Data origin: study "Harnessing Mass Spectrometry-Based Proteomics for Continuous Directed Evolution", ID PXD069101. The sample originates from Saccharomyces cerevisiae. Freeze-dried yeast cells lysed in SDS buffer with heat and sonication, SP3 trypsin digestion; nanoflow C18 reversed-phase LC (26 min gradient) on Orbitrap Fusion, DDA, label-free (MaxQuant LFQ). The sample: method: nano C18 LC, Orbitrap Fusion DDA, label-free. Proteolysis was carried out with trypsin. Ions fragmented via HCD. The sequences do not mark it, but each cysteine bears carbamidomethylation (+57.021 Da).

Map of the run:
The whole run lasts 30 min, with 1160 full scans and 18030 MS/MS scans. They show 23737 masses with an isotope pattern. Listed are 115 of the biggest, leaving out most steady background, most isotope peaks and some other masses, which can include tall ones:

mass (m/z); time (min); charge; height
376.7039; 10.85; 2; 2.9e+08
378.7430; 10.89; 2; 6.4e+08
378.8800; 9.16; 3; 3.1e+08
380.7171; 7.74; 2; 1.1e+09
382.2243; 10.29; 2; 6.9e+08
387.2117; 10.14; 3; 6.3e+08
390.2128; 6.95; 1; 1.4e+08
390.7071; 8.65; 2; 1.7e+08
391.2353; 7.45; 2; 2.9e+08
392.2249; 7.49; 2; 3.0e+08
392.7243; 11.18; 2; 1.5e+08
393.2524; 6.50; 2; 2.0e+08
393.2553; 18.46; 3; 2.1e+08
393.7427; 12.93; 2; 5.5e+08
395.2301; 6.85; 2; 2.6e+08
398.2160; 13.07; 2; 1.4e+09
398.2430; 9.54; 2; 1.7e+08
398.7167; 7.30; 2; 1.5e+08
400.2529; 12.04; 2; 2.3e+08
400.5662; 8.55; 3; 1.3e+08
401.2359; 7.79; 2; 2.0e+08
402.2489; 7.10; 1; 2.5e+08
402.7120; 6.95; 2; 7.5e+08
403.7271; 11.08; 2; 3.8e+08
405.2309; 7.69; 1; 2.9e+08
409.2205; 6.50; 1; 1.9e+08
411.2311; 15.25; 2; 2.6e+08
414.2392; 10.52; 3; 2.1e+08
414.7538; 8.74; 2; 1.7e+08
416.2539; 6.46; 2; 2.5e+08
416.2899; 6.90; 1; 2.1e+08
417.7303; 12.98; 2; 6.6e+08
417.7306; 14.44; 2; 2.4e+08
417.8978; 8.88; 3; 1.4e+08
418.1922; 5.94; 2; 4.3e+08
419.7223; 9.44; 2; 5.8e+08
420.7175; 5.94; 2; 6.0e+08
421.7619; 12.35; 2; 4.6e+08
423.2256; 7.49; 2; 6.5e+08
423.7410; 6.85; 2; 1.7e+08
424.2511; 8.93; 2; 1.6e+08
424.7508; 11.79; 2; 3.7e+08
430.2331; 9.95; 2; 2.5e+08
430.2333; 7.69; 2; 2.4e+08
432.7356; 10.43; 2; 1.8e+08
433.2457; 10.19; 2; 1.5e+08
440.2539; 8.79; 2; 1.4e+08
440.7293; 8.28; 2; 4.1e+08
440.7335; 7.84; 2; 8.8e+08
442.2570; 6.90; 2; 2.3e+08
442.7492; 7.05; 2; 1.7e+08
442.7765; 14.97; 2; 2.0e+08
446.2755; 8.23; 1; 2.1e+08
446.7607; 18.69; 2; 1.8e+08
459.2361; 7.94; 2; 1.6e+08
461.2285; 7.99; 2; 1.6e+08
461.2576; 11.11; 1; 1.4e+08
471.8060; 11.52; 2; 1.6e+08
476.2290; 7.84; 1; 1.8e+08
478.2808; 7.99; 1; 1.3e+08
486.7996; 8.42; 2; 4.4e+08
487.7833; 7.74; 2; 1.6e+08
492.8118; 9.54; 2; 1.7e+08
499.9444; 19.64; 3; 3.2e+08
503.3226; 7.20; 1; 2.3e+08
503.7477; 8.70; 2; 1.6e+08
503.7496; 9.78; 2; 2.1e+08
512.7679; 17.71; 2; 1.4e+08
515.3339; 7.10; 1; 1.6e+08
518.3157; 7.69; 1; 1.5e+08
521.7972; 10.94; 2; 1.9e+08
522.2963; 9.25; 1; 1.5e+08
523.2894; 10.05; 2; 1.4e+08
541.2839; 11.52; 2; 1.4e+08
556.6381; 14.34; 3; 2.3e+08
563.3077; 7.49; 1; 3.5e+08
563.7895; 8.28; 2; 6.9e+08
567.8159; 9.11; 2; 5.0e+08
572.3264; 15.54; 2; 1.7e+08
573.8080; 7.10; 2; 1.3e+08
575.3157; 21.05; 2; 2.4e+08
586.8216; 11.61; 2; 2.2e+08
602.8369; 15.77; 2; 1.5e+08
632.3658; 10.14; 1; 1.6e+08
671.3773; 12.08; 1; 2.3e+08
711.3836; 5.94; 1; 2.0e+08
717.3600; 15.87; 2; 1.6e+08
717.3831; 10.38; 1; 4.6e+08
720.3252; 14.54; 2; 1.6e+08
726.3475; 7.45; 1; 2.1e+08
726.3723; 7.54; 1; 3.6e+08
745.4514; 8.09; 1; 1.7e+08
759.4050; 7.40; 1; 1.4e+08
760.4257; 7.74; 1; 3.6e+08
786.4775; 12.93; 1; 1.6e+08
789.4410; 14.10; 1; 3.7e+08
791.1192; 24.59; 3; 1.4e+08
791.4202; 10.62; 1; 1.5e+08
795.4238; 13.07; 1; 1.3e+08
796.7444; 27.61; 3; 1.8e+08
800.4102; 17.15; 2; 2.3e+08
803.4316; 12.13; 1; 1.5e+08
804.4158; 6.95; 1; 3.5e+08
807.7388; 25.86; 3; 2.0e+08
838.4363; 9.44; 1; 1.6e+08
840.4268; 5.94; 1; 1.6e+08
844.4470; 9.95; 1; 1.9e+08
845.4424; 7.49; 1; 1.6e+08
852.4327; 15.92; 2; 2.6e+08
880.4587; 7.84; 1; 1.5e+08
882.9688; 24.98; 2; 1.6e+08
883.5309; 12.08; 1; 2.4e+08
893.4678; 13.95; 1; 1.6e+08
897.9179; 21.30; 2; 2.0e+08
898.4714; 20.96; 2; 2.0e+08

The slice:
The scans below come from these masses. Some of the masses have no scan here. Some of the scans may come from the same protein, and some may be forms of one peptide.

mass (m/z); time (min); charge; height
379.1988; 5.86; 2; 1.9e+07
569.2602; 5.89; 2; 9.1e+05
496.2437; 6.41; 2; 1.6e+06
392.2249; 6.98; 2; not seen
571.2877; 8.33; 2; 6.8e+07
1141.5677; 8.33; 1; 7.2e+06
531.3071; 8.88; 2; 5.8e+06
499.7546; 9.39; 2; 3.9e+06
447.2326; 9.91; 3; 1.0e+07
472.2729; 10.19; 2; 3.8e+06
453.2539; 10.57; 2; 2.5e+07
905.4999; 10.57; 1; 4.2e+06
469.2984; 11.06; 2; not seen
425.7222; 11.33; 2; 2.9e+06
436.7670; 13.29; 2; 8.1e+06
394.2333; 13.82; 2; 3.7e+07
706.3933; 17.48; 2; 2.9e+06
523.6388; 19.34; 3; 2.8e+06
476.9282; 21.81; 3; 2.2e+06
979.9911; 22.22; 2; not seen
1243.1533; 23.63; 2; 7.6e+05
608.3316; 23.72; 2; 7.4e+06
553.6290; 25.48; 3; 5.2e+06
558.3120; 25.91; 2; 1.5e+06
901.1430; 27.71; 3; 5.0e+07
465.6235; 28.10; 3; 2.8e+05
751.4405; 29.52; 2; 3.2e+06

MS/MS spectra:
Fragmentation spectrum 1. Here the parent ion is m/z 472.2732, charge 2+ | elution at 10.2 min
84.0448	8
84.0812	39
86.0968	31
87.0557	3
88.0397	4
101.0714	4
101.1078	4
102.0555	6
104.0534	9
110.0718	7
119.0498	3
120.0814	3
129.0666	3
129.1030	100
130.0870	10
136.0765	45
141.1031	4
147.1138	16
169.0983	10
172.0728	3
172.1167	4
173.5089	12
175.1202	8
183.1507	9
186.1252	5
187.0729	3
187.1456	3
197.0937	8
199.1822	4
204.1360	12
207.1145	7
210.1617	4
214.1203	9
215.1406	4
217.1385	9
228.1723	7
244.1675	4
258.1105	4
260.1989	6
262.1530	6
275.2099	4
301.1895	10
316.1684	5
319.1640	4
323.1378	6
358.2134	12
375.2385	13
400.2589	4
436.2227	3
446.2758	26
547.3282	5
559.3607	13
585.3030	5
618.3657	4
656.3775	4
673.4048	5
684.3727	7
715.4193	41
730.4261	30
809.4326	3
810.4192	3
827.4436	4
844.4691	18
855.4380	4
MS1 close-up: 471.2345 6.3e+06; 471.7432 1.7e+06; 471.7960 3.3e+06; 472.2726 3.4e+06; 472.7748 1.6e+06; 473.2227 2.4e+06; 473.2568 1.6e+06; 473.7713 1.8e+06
Proposed peptide: VNGNLALSR [very high, 99%]
Peak assignments: immonium L/I = 86.10; immonium N = 87.06; y1 = 175.12; a2 = 186.13; b2-NH3 = 197.09; b2 = 214.12; y2 = 262.15; y3-NH3 = 358.21; y3 = 375.24; y4 = 446.28; y5 = 559.36; y6-NH3 = 656.38; y6 = 673.40; y7 = 730.43; y8-NH3 = 827.44; y8 = 844.47
Apparently also in the isolation window: KVPAFVGPK (2+, m/z 471.80): y1 = 147.11; b2 = 228.17; y2 = 244.17; y3 = 301.19; y4 = 400.26; y5 = 547.33; y6 = 618.37; y7 = 715.42

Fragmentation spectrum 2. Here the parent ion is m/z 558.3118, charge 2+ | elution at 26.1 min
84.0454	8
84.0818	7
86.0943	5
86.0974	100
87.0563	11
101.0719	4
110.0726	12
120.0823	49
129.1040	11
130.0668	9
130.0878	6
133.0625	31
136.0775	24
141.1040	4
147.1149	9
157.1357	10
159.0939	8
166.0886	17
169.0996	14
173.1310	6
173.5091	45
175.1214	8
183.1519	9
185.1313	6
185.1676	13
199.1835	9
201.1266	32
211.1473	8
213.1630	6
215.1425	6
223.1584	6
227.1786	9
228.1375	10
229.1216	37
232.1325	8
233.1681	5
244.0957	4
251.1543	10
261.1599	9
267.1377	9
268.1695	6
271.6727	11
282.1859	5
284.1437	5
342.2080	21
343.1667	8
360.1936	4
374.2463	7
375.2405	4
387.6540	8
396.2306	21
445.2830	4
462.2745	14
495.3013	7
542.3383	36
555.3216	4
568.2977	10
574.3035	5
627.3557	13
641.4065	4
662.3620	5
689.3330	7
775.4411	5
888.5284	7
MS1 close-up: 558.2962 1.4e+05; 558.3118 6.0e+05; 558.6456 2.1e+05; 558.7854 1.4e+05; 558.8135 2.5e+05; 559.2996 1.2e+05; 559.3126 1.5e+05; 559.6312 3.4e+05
Proposed peptide: DILFPAVQVN [very high, 99%]
Peak assignments: immonium Q-NH3 = 84.05; immonium L/I = 86.10; immonium N = 87.06; immonium Q = 101.07; immonium F = 120.08; y1 = 133.06; a2 = 201.13; b2 = 229.12; y2 = 232.13; int(PAV) = 268.17; b3 = 342.21; y3-NH3 = 343.17; y3 = 360.19; int(ILF) = 374.25; int(PAVQ) = 396.23; int(PAVQV) = 495.30; y6 = 627.36

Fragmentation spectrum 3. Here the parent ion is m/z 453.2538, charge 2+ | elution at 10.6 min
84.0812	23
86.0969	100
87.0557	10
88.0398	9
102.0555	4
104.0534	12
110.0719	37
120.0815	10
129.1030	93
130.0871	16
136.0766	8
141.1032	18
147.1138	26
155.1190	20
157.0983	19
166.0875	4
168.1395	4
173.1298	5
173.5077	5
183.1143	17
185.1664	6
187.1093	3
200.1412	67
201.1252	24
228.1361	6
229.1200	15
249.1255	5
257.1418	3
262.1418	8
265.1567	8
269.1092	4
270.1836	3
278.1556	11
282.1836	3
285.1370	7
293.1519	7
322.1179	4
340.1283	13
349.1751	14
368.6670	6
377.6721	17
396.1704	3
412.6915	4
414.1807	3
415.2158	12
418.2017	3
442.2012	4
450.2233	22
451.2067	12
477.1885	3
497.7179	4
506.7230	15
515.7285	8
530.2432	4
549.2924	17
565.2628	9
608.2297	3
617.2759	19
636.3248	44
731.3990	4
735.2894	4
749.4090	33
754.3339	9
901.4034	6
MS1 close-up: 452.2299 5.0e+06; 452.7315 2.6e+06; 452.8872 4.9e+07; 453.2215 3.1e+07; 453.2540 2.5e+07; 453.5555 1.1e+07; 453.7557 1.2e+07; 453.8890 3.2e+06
Proposed peptide: GVLSVTSDK [very high, 99%]
Peak assignments: immonium K-NH3 = 84.08; immonium L/I = 86.10; immonium D = 88.04; a2 = 129.10; y1-NH3 = 130.09; y1 = 147.11; b2 = 157.10; int(LS-CO) = 173.13; int(LS-H2O) = 183.11; int(SV) = 187.11; int(LS) = 201.13; y2 = 262.14; b3 = 270.18; y3 = 349.18; y4 = 450.22; y5 = 549.29; y6 = 636.32; y7-H2O = 731.40; y7 = 749.41

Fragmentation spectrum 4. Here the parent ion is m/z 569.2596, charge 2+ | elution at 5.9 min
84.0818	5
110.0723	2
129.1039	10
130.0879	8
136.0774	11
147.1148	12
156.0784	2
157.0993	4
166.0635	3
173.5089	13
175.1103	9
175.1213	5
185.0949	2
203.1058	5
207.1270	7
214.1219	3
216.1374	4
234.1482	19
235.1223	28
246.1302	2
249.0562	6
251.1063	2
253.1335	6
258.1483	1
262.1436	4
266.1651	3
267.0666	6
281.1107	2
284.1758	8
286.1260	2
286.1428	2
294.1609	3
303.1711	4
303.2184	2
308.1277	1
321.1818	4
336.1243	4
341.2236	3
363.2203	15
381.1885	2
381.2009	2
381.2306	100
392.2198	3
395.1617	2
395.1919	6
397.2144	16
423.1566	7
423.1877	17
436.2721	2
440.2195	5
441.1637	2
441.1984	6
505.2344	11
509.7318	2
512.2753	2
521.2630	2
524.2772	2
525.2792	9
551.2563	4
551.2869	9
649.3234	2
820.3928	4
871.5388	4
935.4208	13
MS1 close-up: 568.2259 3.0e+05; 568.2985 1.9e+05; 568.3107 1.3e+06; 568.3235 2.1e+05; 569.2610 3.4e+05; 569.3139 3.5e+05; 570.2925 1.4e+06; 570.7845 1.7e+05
Proposed peptide: TTDGNQESASK [very high, 99%]
Peak assignments: immonium K-NH3 = 84.08; y1-H2O = 129.10; y1-NH3 = 130.09; y1 = 147.11; a2 = 175.11; b2-H2O = 185.09; b2 = 203.11; y2-H2O = 216.14; y2 = 234.15; y4 = 392.22; y10-H2O++ = 509.73; y5 = 521.26; y6 = 649.32; y8 = 820.39; y9 = 935.42

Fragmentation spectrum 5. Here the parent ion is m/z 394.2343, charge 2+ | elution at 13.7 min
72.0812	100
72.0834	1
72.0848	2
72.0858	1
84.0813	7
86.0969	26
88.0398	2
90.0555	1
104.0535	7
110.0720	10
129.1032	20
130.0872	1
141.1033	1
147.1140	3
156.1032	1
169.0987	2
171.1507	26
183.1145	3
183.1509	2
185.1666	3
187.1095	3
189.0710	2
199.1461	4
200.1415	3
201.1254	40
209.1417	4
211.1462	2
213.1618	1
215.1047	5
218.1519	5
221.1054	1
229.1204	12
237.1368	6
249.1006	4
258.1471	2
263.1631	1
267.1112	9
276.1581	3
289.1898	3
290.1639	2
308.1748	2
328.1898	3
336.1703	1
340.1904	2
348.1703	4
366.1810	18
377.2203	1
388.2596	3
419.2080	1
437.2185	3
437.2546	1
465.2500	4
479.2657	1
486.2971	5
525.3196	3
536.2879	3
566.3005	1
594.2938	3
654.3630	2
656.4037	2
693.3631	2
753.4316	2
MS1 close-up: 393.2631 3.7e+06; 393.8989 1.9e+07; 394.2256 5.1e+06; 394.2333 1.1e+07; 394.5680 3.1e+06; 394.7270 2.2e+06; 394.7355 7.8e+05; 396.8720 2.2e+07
Proposed peptide: LDVEALK [low, 55%]
Peak assignments: immonium V = 72.08; immonium K-NH3 = 84.08; immonium L/I = 86.10; immonium D = 88.04; y1-H2O = 129.10; y1-NH3 = 130.09; y1 = 147.11; int(DV-CO) = 187.11; a2 = 201.13; int(DV) = 215.10; b2 = 229.12; b3 = 328.19

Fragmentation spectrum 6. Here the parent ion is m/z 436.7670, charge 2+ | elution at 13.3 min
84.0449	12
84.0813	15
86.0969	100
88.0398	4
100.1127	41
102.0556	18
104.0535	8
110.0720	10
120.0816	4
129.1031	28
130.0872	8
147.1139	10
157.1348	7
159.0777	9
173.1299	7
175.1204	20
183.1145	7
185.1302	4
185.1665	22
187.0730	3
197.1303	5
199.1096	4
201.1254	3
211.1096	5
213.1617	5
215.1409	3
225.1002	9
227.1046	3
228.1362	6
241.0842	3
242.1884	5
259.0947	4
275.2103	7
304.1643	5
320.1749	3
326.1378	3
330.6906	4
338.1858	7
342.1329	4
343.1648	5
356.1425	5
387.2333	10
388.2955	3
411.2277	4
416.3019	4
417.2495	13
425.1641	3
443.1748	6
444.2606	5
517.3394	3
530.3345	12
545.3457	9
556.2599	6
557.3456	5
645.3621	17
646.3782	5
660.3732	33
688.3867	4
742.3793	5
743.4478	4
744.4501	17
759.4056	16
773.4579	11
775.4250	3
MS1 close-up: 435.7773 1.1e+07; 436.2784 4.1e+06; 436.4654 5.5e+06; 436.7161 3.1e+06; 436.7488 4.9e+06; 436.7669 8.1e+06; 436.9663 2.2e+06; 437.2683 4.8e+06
Proposed peptide: VLDELKR [high, 95%]
Peak assignments: immonium E-H2O = 84.04; immonium K-NH3 = 84.08; immonium L/I = 86.10; immonium D = 88.04; immonium E = 102.06; y1 = 175.12; a2 = 185.17; b2 = 213.16; y5++ = 330.69; y6++ = 387.23; y3 = 416.30; y4 = 545.35; y5 = 660.37; y6 = 773.46

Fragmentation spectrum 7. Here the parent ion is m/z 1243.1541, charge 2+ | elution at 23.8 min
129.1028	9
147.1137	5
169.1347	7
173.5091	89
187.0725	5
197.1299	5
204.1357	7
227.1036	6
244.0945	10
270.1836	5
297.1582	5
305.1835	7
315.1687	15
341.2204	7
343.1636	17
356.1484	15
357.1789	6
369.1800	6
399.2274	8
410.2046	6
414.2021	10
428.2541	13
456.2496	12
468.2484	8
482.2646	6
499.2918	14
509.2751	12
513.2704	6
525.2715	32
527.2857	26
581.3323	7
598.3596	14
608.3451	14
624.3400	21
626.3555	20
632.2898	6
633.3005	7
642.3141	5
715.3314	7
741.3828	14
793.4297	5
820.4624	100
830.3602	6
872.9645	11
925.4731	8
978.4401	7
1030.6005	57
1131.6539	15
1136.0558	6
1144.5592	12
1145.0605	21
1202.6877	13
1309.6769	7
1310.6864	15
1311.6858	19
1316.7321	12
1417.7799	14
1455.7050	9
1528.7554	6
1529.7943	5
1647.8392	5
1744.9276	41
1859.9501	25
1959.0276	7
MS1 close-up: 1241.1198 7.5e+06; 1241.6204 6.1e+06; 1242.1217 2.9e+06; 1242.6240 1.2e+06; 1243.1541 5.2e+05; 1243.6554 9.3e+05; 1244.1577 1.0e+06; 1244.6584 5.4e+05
Proposed peptide: GEGVLAVDPTETNATPIPVVGYTGK [very high, 99%]
Peak assignments: y1-H2O = 129.10; y1 = 147.11; int(PV-CO) = 169.13; b2 = 187.07; int(PV) = 197.13; y2 = 204.14; b3 = 244.09; int(GVL) = 270.18; y3 = 305.18; a4 = 315.17; int(GVLA) = 341.22; b4 = 343.16; int(EGVL) = 399.23; a5 = 428.25; b5 = 456.25; y4 = 468.25; a6 = 499.29; b6-H2O = 509.28; y5 = 525.27; b6 = 527.29; a7 = 598.36; b7-H2O = 608.35; y6 = 624.34; b7 = 626.36; b8 = 741.38; y8 = 820.46; y17++ = 872.96; y10 = 1030.60; y11 = 1131.65; y12 = 1202.69; y13 = 1316.73; y14 = 1417.78; b15 = 1455.71; y15-NH3 = 1529.79; y17 = 1744.93; y18 = 1859.95; y19 = 1959.03

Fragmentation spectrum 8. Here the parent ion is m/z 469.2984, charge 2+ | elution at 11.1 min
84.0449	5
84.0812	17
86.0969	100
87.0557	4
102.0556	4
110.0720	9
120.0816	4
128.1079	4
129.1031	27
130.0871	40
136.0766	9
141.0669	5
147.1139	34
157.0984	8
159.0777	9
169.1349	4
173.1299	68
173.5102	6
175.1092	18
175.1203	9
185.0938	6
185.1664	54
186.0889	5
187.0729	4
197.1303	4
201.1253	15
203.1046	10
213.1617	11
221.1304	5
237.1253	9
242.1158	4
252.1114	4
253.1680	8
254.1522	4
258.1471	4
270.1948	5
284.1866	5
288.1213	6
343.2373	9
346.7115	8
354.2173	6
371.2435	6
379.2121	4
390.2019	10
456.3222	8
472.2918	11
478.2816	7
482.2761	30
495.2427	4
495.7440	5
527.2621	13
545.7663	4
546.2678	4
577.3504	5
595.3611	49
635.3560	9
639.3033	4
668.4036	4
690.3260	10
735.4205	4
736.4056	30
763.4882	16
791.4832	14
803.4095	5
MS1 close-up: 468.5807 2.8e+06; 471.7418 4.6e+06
Proposed peptide: LRPDLPVK [very high, 99%]
Peak assignments: immonium K-NH3 = 84.08; immonium L/I = 86.10; y1-H2O = 129.10; y1-NH3 = 130.09; y1 = 147.11; b2-NH3 = 253.17; b2 = 270.19; y3 = 343.24; b6++ = 346.71; y4 = 456.32; b4 = 482.28; b5-H2O = 577.35; b5 = 595.36; y6 = 668.40; a7 = 763.49; b7 = 791.48

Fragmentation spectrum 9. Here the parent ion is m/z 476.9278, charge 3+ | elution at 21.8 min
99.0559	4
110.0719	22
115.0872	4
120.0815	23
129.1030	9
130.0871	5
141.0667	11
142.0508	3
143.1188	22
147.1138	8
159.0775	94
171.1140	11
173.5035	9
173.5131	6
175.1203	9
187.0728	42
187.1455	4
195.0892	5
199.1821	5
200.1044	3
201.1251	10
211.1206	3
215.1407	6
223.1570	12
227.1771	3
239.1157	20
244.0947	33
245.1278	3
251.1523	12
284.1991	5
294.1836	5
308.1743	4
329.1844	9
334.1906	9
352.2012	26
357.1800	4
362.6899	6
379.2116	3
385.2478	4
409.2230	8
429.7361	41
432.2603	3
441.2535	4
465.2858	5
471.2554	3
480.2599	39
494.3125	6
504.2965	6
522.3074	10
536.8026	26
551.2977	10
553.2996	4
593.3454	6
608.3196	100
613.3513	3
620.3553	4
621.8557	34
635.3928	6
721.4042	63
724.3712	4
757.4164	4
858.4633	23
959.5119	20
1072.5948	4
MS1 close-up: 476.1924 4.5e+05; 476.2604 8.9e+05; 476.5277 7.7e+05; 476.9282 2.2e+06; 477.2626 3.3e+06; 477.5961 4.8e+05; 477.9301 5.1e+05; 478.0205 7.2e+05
Proposed peptide: DAGIITHIGAAFSR [very high, 99%]
Peak assignments: immonium H = 110.07; immonium F = 120.08; int(GI-CO) = 143.12; a2 = 159.08; int(GI) = 171.11; y1 = 175.12; b2 = 187.07; int(IT-CO) = 187.15; int(II-CO) = 199.18; int(GAA) = 200.10; int(TH-CO) = 211.12; int(IT) = 215.14; int(HI-CO) = 223.16; int(II) = 227.18; int(TH) = 239.12; b3 = 244.09; y2-NH3 = 245.13; int(HI) = 251.15; int(GII) = 284.20; int(HIG) = 308.17; a4 = 329.18; y7-H2O++ = 352.20; b4 = 357.18; int(HIGA) = 379.21; int(GIIT) = 385.25; y3 = 409.22; y8++ = 429.74; int(IITH) = 465.29; precursor-NH3+++ = 471.26; y4 = 480.26; y10++ = 536.80; y5 = 551.30; b6-H2O = 553.30; y11++ = 593.35; y6 = 608.32; y12++ = 621.86; y7 = 721.40; y8 = 858.46; y9 = 959.51; y10 = 1072.59

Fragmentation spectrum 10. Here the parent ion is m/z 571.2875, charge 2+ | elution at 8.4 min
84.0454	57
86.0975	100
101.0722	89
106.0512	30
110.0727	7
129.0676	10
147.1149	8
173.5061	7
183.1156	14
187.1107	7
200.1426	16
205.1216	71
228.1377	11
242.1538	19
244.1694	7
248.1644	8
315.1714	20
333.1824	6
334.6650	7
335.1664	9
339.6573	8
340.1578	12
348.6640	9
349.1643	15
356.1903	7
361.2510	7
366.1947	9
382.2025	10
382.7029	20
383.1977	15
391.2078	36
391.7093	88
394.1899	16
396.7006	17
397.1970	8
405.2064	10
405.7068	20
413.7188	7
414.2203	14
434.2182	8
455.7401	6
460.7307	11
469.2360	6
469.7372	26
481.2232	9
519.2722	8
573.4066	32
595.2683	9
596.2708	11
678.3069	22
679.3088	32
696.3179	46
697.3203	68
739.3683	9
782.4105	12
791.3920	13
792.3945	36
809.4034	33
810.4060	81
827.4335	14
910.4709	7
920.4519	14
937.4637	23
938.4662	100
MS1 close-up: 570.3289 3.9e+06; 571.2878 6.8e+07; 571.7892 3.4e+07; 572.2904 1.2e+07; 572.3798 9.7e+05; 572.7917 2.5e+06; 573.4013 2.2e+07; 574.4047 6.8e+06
Proposed peptide: AGAGHSNTLQVS [very high, 99%]
Peak assignments: immonium Q-NH3 = 84.05; immonium L/I = 86.10; a2 = 101.07; y1 = 106.05; immonium H = 110.07; b2 = 129.07; y2-H2O = 187.11; y2 = 205.12; y3-H2O = 315.17; y3 = 333.18; b8-H2O++ = 339.66; b8++ = 348.66; a5 = 366.19; b5 = 394.19; b9++ = 405.21; b10++ = 469.24; b6 = 481.22; b7 = 595.27; b8-H2O = 678.31; b8 = 696.32; b9-H2O = 791.39; b9 = 809.40; b10 = 937.46

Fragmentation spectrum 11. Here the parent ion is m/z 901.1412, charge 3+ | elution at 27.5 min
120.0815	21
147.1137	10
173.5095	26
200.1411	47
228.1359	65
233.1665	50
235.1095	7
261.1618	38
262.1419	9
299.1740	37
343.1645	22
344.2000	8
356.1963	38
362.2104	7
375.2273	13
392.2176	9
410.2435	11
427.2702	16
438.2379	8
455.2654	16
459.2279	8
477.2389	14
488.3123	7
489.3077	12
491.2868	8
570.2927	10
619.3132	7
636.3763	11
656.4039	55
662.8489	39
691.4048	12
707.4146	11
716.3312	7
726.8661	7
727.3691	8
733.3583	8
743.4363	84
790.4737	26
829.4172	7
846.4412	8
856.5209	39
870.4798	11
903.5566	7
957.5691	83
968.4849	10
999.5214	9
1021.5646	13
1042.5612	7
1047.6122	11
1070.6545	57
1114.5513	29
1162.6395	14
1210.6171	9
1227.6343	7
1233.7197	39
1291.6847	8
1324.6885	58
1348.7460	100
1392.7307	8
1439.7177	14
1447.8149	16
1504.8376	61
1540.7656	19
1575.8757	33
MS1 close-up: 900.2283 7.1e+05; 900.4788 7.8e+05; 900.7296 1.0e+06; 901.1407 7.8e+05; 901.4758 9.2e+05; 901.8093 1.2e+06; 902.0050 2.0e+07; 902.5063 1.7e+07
Proposed peptide: VDGAVGNLGNAIEVTEDGSIVTVVSSAK [high, 90%]
Peak assignments: y1 = 147.11; y2-H2O = 200.14; b4 = 343.16; y4 = 392.22; y5 = 491.29; y7 = 691.40; y8 = 790.47; y9 = 903.56; b11 = 968.48; y11 = 1047.61; y12 = 1162.64; b13 = 1210.62; y13 = 1291.68; y14 = 1392.73

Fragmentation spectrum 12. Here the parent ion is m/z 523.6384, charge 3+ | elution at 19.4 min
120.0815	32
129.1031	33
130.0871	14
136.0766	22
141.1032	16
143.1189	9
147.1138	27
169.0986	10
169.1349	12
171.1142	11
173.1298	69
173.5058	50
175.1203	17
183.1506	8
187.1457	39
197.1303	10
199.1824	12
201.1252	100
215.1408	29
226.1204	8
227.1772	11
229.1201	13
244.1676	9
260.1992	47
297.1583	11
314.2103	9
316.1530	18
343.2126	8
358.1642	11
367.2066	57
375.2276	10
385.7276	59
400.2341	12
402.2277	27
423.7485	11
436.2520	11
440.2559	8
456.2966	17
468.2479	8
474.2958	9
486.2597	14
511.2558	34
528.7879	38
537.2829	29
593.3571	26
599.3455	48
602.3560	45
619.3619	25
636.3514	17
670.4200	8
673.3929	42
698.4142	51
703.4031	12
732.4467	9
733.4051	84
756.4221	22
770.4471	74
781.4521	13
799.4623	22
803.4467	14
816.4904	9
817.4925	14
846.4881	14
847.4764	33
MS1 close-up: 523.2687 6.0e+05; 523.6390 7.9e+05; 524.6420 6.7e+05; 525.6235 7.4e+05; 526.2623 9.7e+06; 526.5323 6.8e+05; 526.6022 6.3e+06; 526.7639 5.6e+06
Proposed peptide: KLEDLVTPAGAVDLK [very high, 99%]
Peak assignments: y1-H2O = 129.10; y1-NH3 = 130.09; y1 = 147.11; int(PAG) = 226.12; y2 = 260.20; int(PAGA) = 297.16; int(LVT) = 314.21; int(LED) = 358.16; y3 = 375.23; y8++ = 385.73; b7++ = 400.23; y9++ = 436.25; b4-H2O = 468.25; y4 = 474.30; b4 = 486.26; int(PAGAVD) = 511.26; b5 = 599.35; y6 = 602.36; a6 = 670.42; y7 = 673.39; b6 = 698.41; y8 = 770.45; b7-H2O = 781.45; b7 = 799.46

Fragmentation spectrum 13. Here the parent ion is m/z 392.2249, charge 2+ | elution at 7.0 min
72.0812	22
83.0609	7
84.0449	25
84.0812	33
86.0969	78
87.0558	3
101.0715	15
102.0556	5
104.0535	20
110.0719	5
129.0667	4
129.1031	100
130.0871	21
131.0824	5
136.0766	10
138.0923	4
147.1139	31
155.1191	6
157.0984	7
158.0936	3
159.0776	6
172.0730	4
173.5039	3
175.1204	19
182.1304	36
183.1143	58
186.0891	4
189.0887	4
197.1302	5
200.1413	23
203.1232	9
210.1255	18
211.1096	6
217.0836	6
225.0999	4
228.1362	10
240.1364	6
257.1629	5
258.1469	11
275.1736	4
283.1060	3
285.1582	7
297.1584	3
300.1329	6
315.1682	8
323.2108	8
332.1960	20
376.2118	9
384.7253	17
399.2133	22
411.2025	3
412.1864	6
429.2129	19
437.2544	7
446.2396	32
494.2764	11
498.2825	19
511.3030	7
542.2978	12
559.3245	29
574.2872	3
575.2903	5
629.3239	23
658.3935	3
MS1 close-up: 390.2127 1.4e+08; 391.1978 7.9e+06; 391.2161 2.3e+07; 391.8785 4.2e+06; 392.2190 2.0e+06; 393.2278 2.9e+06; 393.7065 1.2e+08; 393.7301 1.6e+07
Proposed peptide: (-17.03)-QLLNGQK [very high, 99%]
Peak assignments: a1 = 84.04; immonium K-NH3 = 84.08; immonium L/I = 86.10; immonium N = 87.06; immonium Q = 101.07; y1-H2O = 129.10; y1-NH3 = 130.09; y1 = 147.11; a2 = 197.13; y2-H2O = 257.16; y2-NH3 = 258.15; y2 = 275.17; int(LNG) = 285.16; int(NGQ) = 300.13; y3-NH3 = 315.17; y3 = 332.20; y4-NH3 = 429.21; y4 = 446.24; y5-NH3 = 542.30; y5 = 559.32

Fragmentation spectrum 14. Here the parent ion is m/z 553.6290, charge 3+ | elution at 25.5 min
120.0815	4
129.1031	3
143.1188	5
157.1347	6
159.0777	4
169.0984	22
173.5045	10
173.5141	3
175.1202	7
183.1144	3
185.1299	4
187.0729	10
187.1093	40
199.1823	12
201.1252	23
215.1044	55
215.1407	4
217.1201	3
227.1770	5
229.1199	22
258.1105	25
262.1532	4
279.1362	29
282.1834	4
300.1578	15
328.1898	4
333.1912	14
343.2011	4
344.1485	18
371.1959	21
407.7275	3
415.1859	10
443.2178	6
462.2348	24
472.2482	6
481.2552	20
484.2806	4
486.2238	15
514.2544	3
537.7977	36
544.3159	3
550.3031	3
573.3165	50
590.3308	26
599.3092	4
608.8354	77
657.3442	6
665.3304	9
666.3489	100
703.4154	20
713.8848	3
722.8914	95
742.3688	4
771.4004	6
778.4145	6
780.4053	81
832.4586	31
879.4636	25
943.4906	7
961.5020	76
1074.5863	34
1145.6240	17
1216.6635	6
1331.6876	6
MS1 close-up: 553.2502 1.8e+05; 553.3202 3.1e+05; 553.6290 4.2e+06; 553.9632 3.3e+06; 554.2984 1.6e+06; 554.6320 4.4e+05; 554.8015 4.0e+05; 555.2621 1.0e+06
Proposed peptide: VDLDAAIEELKEASR [very high, 99%]
Peak assignments: int(AI-CO) = 157.13; int(AS) = 159.08; y1 = 175.12; int(AI) = 185.13; int(DA) = 187.07; a2 = 187.11; int(DL-CO) = 201.13; b2 = 215.10; int(DL) = 229.12; int(DAA) = 258.11; y2 = 262.15; int(LDA) = 300.16; b3 = 328.19; y3 = 333.19; int(DLD) = 344.15; int(LDAA) = 371.20; y7-H2O++ = 407.73; int(DLDA) = 415.19; b4 = 443.22; y4 = 462.23; y8-H2O++ = 472.25; y8++ = 481.26; b5 = 514.25; y9++ = 537.80; y10++ = 573.32; y5 = 590.33; y11++ = 608.84; y12-H2O++ = 657.34; y12++ = 666.35; y6 = 703.42; y13-H2O++ = 713.88; y13++ = 722.89; y14-H2O++ = 771.40; y14++ = 780.41; y7 = 832.46; y8-H2O = 943.49; y8 = 961.50; y9 = 1074.59; y10 = 1145.62; y11 = 1216.66; y12 = 1331.69

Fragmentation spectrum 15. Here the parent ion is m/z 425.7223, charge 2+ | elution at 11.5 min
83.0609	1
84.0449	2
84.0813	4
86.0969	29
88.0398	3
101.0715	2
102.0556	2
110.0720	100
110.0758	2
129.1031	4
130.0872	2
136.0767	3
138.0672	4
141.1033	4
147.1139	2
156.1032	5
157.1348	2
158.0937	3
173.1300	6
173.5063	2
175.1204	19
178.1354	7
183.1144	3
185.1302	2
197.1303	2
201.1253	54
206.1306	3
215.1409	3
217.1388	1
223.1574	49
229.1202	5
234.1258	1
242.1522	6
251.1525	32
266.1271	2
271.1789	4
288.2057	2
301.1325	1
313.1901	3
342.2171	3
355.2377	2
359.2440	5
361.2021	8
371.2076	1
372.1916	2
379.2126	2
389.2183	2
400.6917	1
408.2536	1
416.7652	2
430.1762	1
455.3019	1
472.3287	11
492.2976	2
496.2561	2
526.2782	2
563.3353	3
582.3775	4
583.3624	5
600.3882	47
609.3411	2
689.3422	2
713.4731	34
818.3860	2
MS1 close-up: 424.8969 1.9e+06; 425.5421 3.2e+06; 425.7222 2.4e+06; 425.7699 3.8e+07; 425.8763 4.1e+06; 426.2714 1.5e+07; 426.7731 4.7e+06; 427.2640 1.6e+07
Proposed peptide: DIEFAQK [moderate, 70%]
Peak assignments: immonium E-H2O = 84.04; immonium K-NH3 = 84.08; immonium L/I = 86.10; a1 = 88.04; immonium Q = 101.07; immonium E = 102.06; y1-H2O = 129.10; y1-NH3 = 130.09; y1 = 147.11; a2 = 201.13; b2 = 229.12

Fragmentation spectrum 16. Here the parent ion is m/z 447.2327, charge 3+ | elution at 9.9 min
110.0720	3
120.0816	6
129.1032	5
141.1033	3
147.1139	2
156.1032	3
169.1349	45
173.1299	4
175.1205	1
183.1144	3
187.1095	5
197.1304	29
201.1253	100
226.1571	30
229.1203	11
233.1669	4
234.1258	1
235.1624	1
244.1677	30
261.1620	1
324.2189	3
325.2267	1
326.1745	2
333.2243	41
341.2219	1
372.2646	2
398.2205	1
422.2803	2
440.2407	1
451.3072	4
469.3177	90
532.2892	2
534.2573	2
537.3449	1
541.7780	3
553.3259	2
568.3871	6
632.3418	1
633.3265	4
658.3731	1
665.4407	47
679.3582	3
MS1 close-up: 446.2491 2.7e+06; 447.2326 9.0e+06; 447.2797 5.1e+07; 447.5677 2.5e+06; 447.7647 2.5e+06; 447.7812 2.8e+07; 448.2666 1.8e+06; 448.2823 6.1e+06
Proposed peptide: GSISAEHGIGFHK [high, 90%]
Peak assignments: immonium H = 110.07; immonium F = 120.08; y1-H2O = 129.10; y1 = 147.11; y7++ = 398.22; y10++ = 541.78; y12-NH3++ = 633.33; y6 = 658.37

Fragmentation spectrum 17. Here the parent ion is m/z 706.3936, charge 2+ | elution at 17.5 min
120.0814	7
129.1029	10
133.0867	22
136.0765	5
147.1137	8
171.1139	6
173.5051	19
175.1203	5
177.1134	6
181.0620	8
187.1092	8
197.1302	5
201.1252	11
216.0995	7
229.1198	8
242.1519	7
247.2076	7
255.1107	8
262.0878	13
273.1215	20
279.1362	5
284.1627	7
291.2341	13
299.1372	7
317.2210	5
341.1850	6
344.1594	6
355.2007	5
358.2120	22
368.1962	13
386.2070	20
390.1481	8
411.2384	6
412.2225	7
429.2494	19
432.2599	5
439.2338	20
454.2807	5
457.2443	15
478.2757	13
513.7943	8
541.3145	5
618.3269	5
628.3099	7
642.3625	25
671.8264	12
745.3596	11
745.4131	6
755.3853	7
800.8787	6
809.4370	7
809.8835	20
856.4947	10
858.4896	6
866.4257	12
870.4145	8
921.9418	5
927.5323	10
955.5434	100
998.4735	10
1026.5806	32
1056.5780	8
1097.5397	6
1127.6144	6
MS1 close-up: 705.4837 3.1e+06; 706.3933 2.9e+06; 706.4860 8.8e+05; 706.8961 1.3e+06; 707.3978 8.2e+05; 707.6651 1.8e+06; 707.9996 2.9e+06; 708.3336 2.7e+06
Proposed peptide: SGAGLAPLGFSHGLK [very high, 99%]
Peak assignments: immonium F = 120.08; y1-H2O = 129.10; y1 = 147.11; int(GL) = 171.11; b3 = 216.10; int(AGL) = 242.15; b4-H2O = 255.11; b4 = 273.12; y3 = 317.22; a5 = 358.21; b5-H2O = 368.20; b5 = 386.21; a6 = 429.25; b6-H2O = 439.23; y4 = 454.28; b6 = 457.24; y9++ = 478.28; y10++ = 513.79; y5 = 541.31; y8 = 858.49; y9 = 955.54; y10 = 1026.58

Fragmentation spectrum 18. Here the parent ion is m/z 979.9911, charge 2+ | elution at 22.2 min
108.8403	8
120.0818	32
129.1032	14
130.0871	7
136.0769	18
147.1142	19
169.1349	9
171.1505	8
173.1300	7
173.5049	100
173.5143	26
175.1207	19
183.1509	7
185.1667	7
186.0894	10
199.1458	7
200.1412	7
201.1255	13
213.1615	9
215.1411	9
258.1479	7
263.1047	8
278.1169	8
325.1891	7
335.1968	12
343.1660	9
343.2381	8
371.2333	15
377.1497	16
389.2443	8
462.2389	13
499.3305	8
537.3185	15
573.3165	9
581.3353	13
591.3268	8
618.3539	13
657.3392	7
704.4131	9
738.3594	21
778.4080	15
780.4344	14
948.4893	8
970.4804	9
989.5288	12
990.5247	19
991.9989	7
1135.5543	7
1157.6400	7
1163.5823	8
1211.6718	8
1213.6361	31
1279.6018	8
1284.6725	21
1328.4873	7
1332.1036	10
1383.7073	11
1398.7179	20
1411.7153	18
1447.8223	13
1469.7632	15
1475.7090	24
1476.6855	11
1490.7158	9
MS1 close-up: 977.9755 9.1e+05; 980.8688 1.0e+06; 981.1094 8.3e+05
Proposed peptide: FDNLANAGTFQAQFVTSK [very high, 99%]
Peak assignments: immonium F = 120.08; y1-H2O = 129.10; y1-NH3 = 130.09; y1 = 147.11; b2 = 263.10; y3 = 335.20; int(DNL) = 343.17; b3 = 377.15; y5 = 581.34; y7 = 780.43; y11 = 1213.64; y12 = 1284.67; y13 = 1398.72; y14 = 1469.76

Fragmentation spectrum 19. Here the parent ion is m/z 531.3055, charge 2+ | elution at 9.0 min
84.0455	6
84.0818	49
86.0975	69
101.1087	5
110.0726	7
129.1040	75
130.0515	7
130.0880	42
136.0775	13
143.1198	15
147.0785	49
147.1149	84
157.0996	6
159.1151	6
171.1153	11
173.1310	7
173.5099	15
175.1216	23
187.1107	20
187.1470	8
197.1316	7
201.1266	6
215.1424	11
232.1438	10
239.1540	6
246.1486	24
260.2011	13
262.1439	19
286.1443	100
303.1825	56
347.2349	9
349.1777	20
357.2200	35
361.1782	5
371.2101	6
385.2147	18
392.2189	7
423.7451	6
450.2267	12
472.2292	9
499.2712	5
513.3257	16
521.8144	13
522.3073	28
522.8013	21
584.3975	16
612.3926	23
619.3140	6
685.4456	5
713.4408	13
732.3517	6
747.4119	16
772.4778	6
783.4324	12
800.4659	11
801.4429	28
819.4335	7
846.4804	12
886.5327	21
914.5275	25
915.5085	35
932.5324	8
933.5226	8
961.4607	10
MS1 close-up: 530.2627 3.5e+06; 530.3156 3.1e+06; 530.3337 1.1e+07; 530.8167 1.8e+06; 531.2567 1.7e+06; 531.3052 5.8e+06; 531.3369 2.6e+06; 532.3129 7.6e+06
Compared with scan 3, this peptide measures about 156.10 Da heavier. Recurring here: scan 3's y1, y2, y3 and y4.
Proposed peptide: RGVLSVTSDK [high, 90%]
Peak assignments: immonium K-NH3 = 84.08; immonium L/I = 86.10; immonium K = 101.11; y1-H2O = 129.10; y1-NH3 = 130.09; y1 = 147.11; y2 = 262.14; y3 = 349.18; b7++ = 357.22; y4 = 450.23; b5 = 513.33; precursor-H2O++ = 522.31; precursor-NH3++ = 522.80; a6 = 584.40; b6 = 612.39; a7 = 685.45; b7 = 713.44; b9 = 915.51

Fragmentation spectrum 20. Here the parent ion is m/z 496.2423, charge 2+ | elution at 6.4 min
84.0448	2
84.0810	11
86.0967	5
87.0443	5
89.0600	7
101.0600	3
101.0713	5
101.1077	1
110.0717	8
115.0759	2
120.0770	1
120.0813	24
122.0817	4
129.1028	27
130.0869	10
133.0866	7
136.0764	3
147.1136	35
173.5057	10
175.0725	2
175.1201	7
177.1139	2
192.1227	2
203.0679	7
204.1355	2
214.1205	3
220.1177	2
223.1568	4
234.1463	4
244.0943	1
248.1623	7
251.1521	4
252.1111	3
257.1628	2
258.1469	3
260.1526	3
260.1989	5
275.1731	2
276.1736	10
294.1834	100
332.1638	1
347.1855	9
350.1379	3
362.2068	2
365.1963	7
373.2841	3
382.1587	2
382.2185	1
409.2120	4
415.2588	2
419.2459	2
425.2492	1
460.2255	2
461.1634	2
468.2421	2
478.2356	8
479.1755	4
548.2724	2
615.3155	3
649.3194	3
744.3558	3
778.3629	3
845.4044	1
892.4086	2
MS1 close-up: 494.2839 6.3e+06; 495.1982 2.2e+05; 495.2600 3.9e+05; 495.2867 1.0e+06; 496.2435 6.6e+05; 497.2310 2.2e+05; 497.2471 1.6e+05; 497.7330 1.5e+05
Proposed peptide: VNETGESQK [very high, 99%]
Peak assignments: immonium E-H2O = 84.04; immonium K-NH3 = 84.08; immonium Q = 101.07; immonium K = 101.11; y1-H2O = 129.10; y1-NH3 = 130.09; y1 = 147.11; b2 = 214.12; y2-H2O = 257.16; y2-NH3 = 258.15; y2 = 275.17; y3 = 362.21; y5 = 548.27; y6 = 649.32; y7 = 778.36; y8 = 892.41

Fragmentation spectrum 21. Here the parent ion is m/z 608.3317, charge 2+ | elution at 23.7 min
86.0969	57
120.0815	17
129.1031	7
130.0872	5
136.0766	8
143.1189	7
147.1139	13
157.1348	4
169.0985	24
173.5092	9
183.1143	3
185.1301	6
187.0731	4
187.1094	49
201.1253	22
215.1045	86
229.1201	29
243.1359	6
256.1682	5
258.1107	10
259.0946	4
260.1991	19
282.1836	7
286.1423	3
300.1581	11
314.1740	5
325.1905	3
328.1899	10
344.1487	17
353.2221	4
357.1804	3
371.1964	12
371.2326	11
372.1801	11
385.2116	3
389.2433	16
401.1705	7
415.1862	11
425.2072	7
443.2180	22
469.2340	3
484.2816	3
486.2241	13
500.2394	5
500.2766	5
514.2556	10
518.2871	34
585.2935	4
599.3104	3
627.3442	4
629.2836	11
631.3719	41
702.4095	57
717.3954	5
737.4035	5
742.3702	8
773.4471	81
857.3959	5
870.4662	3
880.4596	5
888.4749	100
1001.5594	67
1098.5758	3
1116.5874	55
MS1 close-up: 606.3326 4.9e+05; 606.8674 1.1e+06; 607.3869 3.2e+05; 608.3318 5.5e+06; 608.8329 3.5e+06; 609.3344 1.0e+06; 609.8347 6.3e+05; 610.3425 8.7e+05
Compared with scan 14, the neutral mass is about 443.22 Da lighter. The peaks in common include scan 14's b2, b3, b4 and b5. Moved by the same mass: that scan's y5 to 147.11 (y1 here), y6 to 260.20 (y2 here), y7 to 389.24 (y3 here), y8 to 518.29 (y4 here), y9 to 631.37 (y5 here).
Proposed peptide: VDLDAAIEELK [very high, 99%]
Peak assignments: immonium L/I = 86.10; y1-H2O = 129.10; y1-NH3 = 130.09; y1 = 147.11; int(AI-CO) = 157.13; int(AI) = 185.13; int(DA) = 187.07; a2 = 187.11; int(DL-CO) = 201.13; b2 = 215.10; int(DL) = 229.12; int(IE) = 243.14; int(AAI) = 256.17; int(DAA) = 258.11; int(EE) = 259.09; y2 = 260.20; int(LDA) = 300.16; int(AIE) = 314.17; b3 = 328.19; int(DLD) = 344.15; int(LDAA) = 371.20; y3-H2O = 371.23; int(IEE) = 372.18; int(AAIE) = 385.21; y3 = 389.24; int(DLDA) = 415.19; b4-H2O = 425.21; b4 = 443.22; y4-H2O = 500.28; b5 = 514.26; y4 = 518.29; b6 = 585.29; y5 = 631.37; y6 = 702.41; y7 = 773.45; y8-H2O = 870.47; y8 = 888.47; y9 = 1001.56; y10-H2O = 1098.58; y10 = 1116.59

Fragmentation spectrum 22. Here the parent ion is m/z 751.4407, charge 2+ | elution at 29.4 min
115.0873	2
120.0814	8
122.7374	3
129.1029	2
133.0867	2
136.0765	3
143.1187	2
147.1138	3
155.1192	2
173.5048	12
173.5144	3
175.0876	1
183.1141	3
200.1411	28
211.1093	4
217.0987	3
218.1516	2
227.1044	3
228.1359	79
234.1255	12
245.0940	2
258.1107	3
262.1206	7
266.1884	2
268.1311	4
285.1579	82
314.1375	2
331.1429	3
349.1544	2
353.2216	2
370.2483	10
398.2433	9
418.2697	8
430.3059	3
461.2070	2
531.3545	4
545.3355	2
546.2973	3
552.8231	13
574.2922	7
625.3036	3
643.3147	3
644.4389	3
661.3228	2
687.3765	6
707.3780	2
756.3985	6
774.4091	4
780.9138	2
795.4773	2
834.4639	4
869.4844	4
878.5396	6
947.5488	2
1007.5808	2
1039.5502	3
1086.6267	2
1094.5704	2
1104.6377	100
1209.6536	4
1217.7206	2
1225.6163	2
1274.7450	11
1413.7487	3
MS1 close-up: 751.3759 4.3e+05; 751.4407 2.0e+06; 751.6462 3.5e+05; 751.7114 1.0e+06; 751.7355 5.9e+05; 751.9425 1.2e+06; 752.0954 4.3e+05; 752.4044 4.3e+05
Proposed peptide: NLGIPESFLISIAK [very high, 99%]
Peak assignments: immonium F = 120.08; y1-H2O = 129.10; y1 = 147.11; a2 = 200.14; b2-NH3 = 211.11; y2 = 218.15; int(PE) = 227.10; b2 = 228.14; b3-NH3 = 268.13; b3 = 285.16; int(PES) = 314.14; a4 = 370.25; b4 = 398.24; y4 = 418.27; int(PESF) = 461.21; y5 = 531.35; y10++ = 552.82; int(PESFL) = 574.29; y6 = 644.44; int(PESFLI) = 687.38; y8 = 878.54; y9 = 1007.58; y10-H2O = 1086.63; y10 = 1104.64; y11 = 1217.72; y12 = 1274.75
Apparently also in the isolation window: NFSATGNFGFGIDEHIDLGIK (3+, m/z 751.38): b2 = 262.12; b3 = 349.15; y4 = 430.31; y5 = 545.34; y7 = 795.48; y9 = 1039.55; y11 = 1209.65; y13 = 1413.75

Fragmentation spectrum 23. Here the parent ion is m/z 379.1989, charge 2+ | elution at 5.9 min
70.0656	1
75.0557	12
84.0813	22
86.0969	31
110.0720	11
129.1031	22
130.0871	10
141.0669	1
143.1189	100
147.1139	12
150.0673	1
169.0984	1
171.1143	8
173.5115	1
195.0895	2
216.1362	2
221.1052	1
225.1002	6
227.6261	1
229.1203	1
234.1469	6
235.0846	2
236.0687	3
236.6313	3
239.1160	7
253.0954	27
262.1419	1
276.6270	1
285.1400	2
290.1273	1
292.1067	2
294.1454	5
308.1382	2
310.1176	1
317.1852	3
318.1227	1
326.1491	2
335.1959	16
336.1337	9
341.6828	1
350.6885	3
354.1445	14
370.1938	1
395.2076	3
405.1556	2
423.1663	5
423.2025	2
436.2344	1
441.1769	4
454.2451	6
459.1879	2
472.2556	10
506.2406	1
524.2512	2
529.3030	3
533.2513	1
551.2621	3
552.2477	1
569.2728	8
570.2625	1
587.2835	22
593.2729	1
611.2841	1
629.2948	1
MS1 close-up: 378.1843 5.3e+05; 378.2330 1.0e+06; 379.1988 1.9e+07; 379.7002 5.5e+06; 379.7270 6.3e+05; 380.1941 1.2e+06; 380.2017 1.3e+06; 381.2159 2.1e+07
Proposed peptide: GIDHTSK [very high, 99%]
Peak assignments: immonium K-NH3 = 84.08; immonium L/I = 86.10; immonium H = 110.07; y1-H2O = 129.10; y1-NH3 = 130.09; a2 = 143.12; y1 = 147.11; b2 = 171.11; y2-H2O = 216.14; int(HT-H2O) = 221.11; int(DH-CO) = 225.10; y4-H2O++ = 227.63; int(ID) = 229.12; y2 = 234.15; y4++ = 236.63; int(HT) = 239.12; int(DH) = 253.10; y5-H2O++ = 285.14; y5++ = 294.15; int(HTS-H2O) = 308.14; y3-H2O = 317.19; int(HTS) = 326.15; y3 = 335.20; int(DHT-H2O) = 336.13; y6-H2O++ = 341.68; y6++ = 350.69; int(DHT) = 354.14; precursor-H2O++ = 370.19; a4 = 395.21; b4 = 423.20; int(DHTS) = 441.18; y4-H2O = 454.25; y4 = 472.26; b5-H2O = 506.24; b5 = 524.25; y5-H2O = 569.27; y5-NH3 = 570.26; y5 = 587.28; b6-H2O = 593.27; b6 = 611.28

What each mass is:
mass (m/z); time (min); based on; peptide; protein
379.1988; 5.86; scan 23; GIDHTSK; RPL18B
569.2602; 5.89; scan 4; TTDGNQESASK; YLH47
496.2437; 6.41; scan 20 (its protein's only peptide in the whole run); VNETGESQK; CGR1 (rests on one peptide)
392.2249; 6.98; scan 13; (-17.03)-QLLNGQK; RPL16A
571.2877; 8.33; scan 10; AGAGHSNTLQVS; CDC19
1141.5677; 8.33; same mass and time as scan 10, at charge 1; AGAGHSNTLQVS; CDC19
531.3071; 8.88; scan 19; RGVLSVTSDK; YGP1
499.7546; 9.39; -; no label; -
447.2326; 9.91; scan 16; GSISAEHGIGFHK; DLD3
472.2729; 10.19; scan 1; VNGNLALSR; PTC2 (or a close relative)
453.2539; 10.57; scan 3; GVLSVTSDK; YGP1
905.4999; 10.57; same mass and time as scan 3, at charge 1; GVLSVTSDK; YGP1
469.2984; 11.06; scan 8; LRPDLPVK; MET10
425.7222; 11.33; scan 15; DIEFAQK (uncertain); OLA1, if the peptide is right
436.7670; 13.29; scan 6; VLDELKR; HIS1
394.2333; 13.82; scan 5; LDVEALK (uncertain); CDC10, if the peptide is right
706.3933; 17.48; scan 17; SGAGLAPLGFSHGLK; MET10
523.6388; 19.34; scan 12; KLEDLVTPAGAVDLK; MET10
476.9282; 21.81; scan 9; DAGIITHIGAAFSR; MET10
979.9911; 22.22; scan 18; FDNLANAGTFQAQFVTSK; MET10
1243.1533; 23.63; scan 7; GEGVLAVDPTETNATPIPVVGYTGK; CSS1
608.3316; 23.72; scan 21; VDLDAAIEELK; MET10
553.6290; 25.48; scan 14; VDLDAAIEELKEASR; MET10
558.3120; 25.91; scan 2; DILFPAVQVN; ARG1
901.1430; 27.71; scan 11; VDGAVGNLGNAIEVTEDGSIVTVVSSAK; RPL22B
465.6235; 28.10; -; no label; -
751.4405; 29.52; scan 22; NLGIPESFLISIAK; MET10

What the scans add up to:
- Scans 3 and 19: 2 peptides of Protein YGP1 (YGP1, P38616). These scans cover residues 176-185 of its 354 residues.
- Scans 8, 9, 12, 14, 17, 18, 21 and 22: 8 peptides of Sulfite reductase [NADPH] flavoprotein component (MET10, P39692). These scans cover residues 80-94, 409-426, 485-498, 642-649, 766-780, 941-954 and 1015-1029 of its 1035 residues.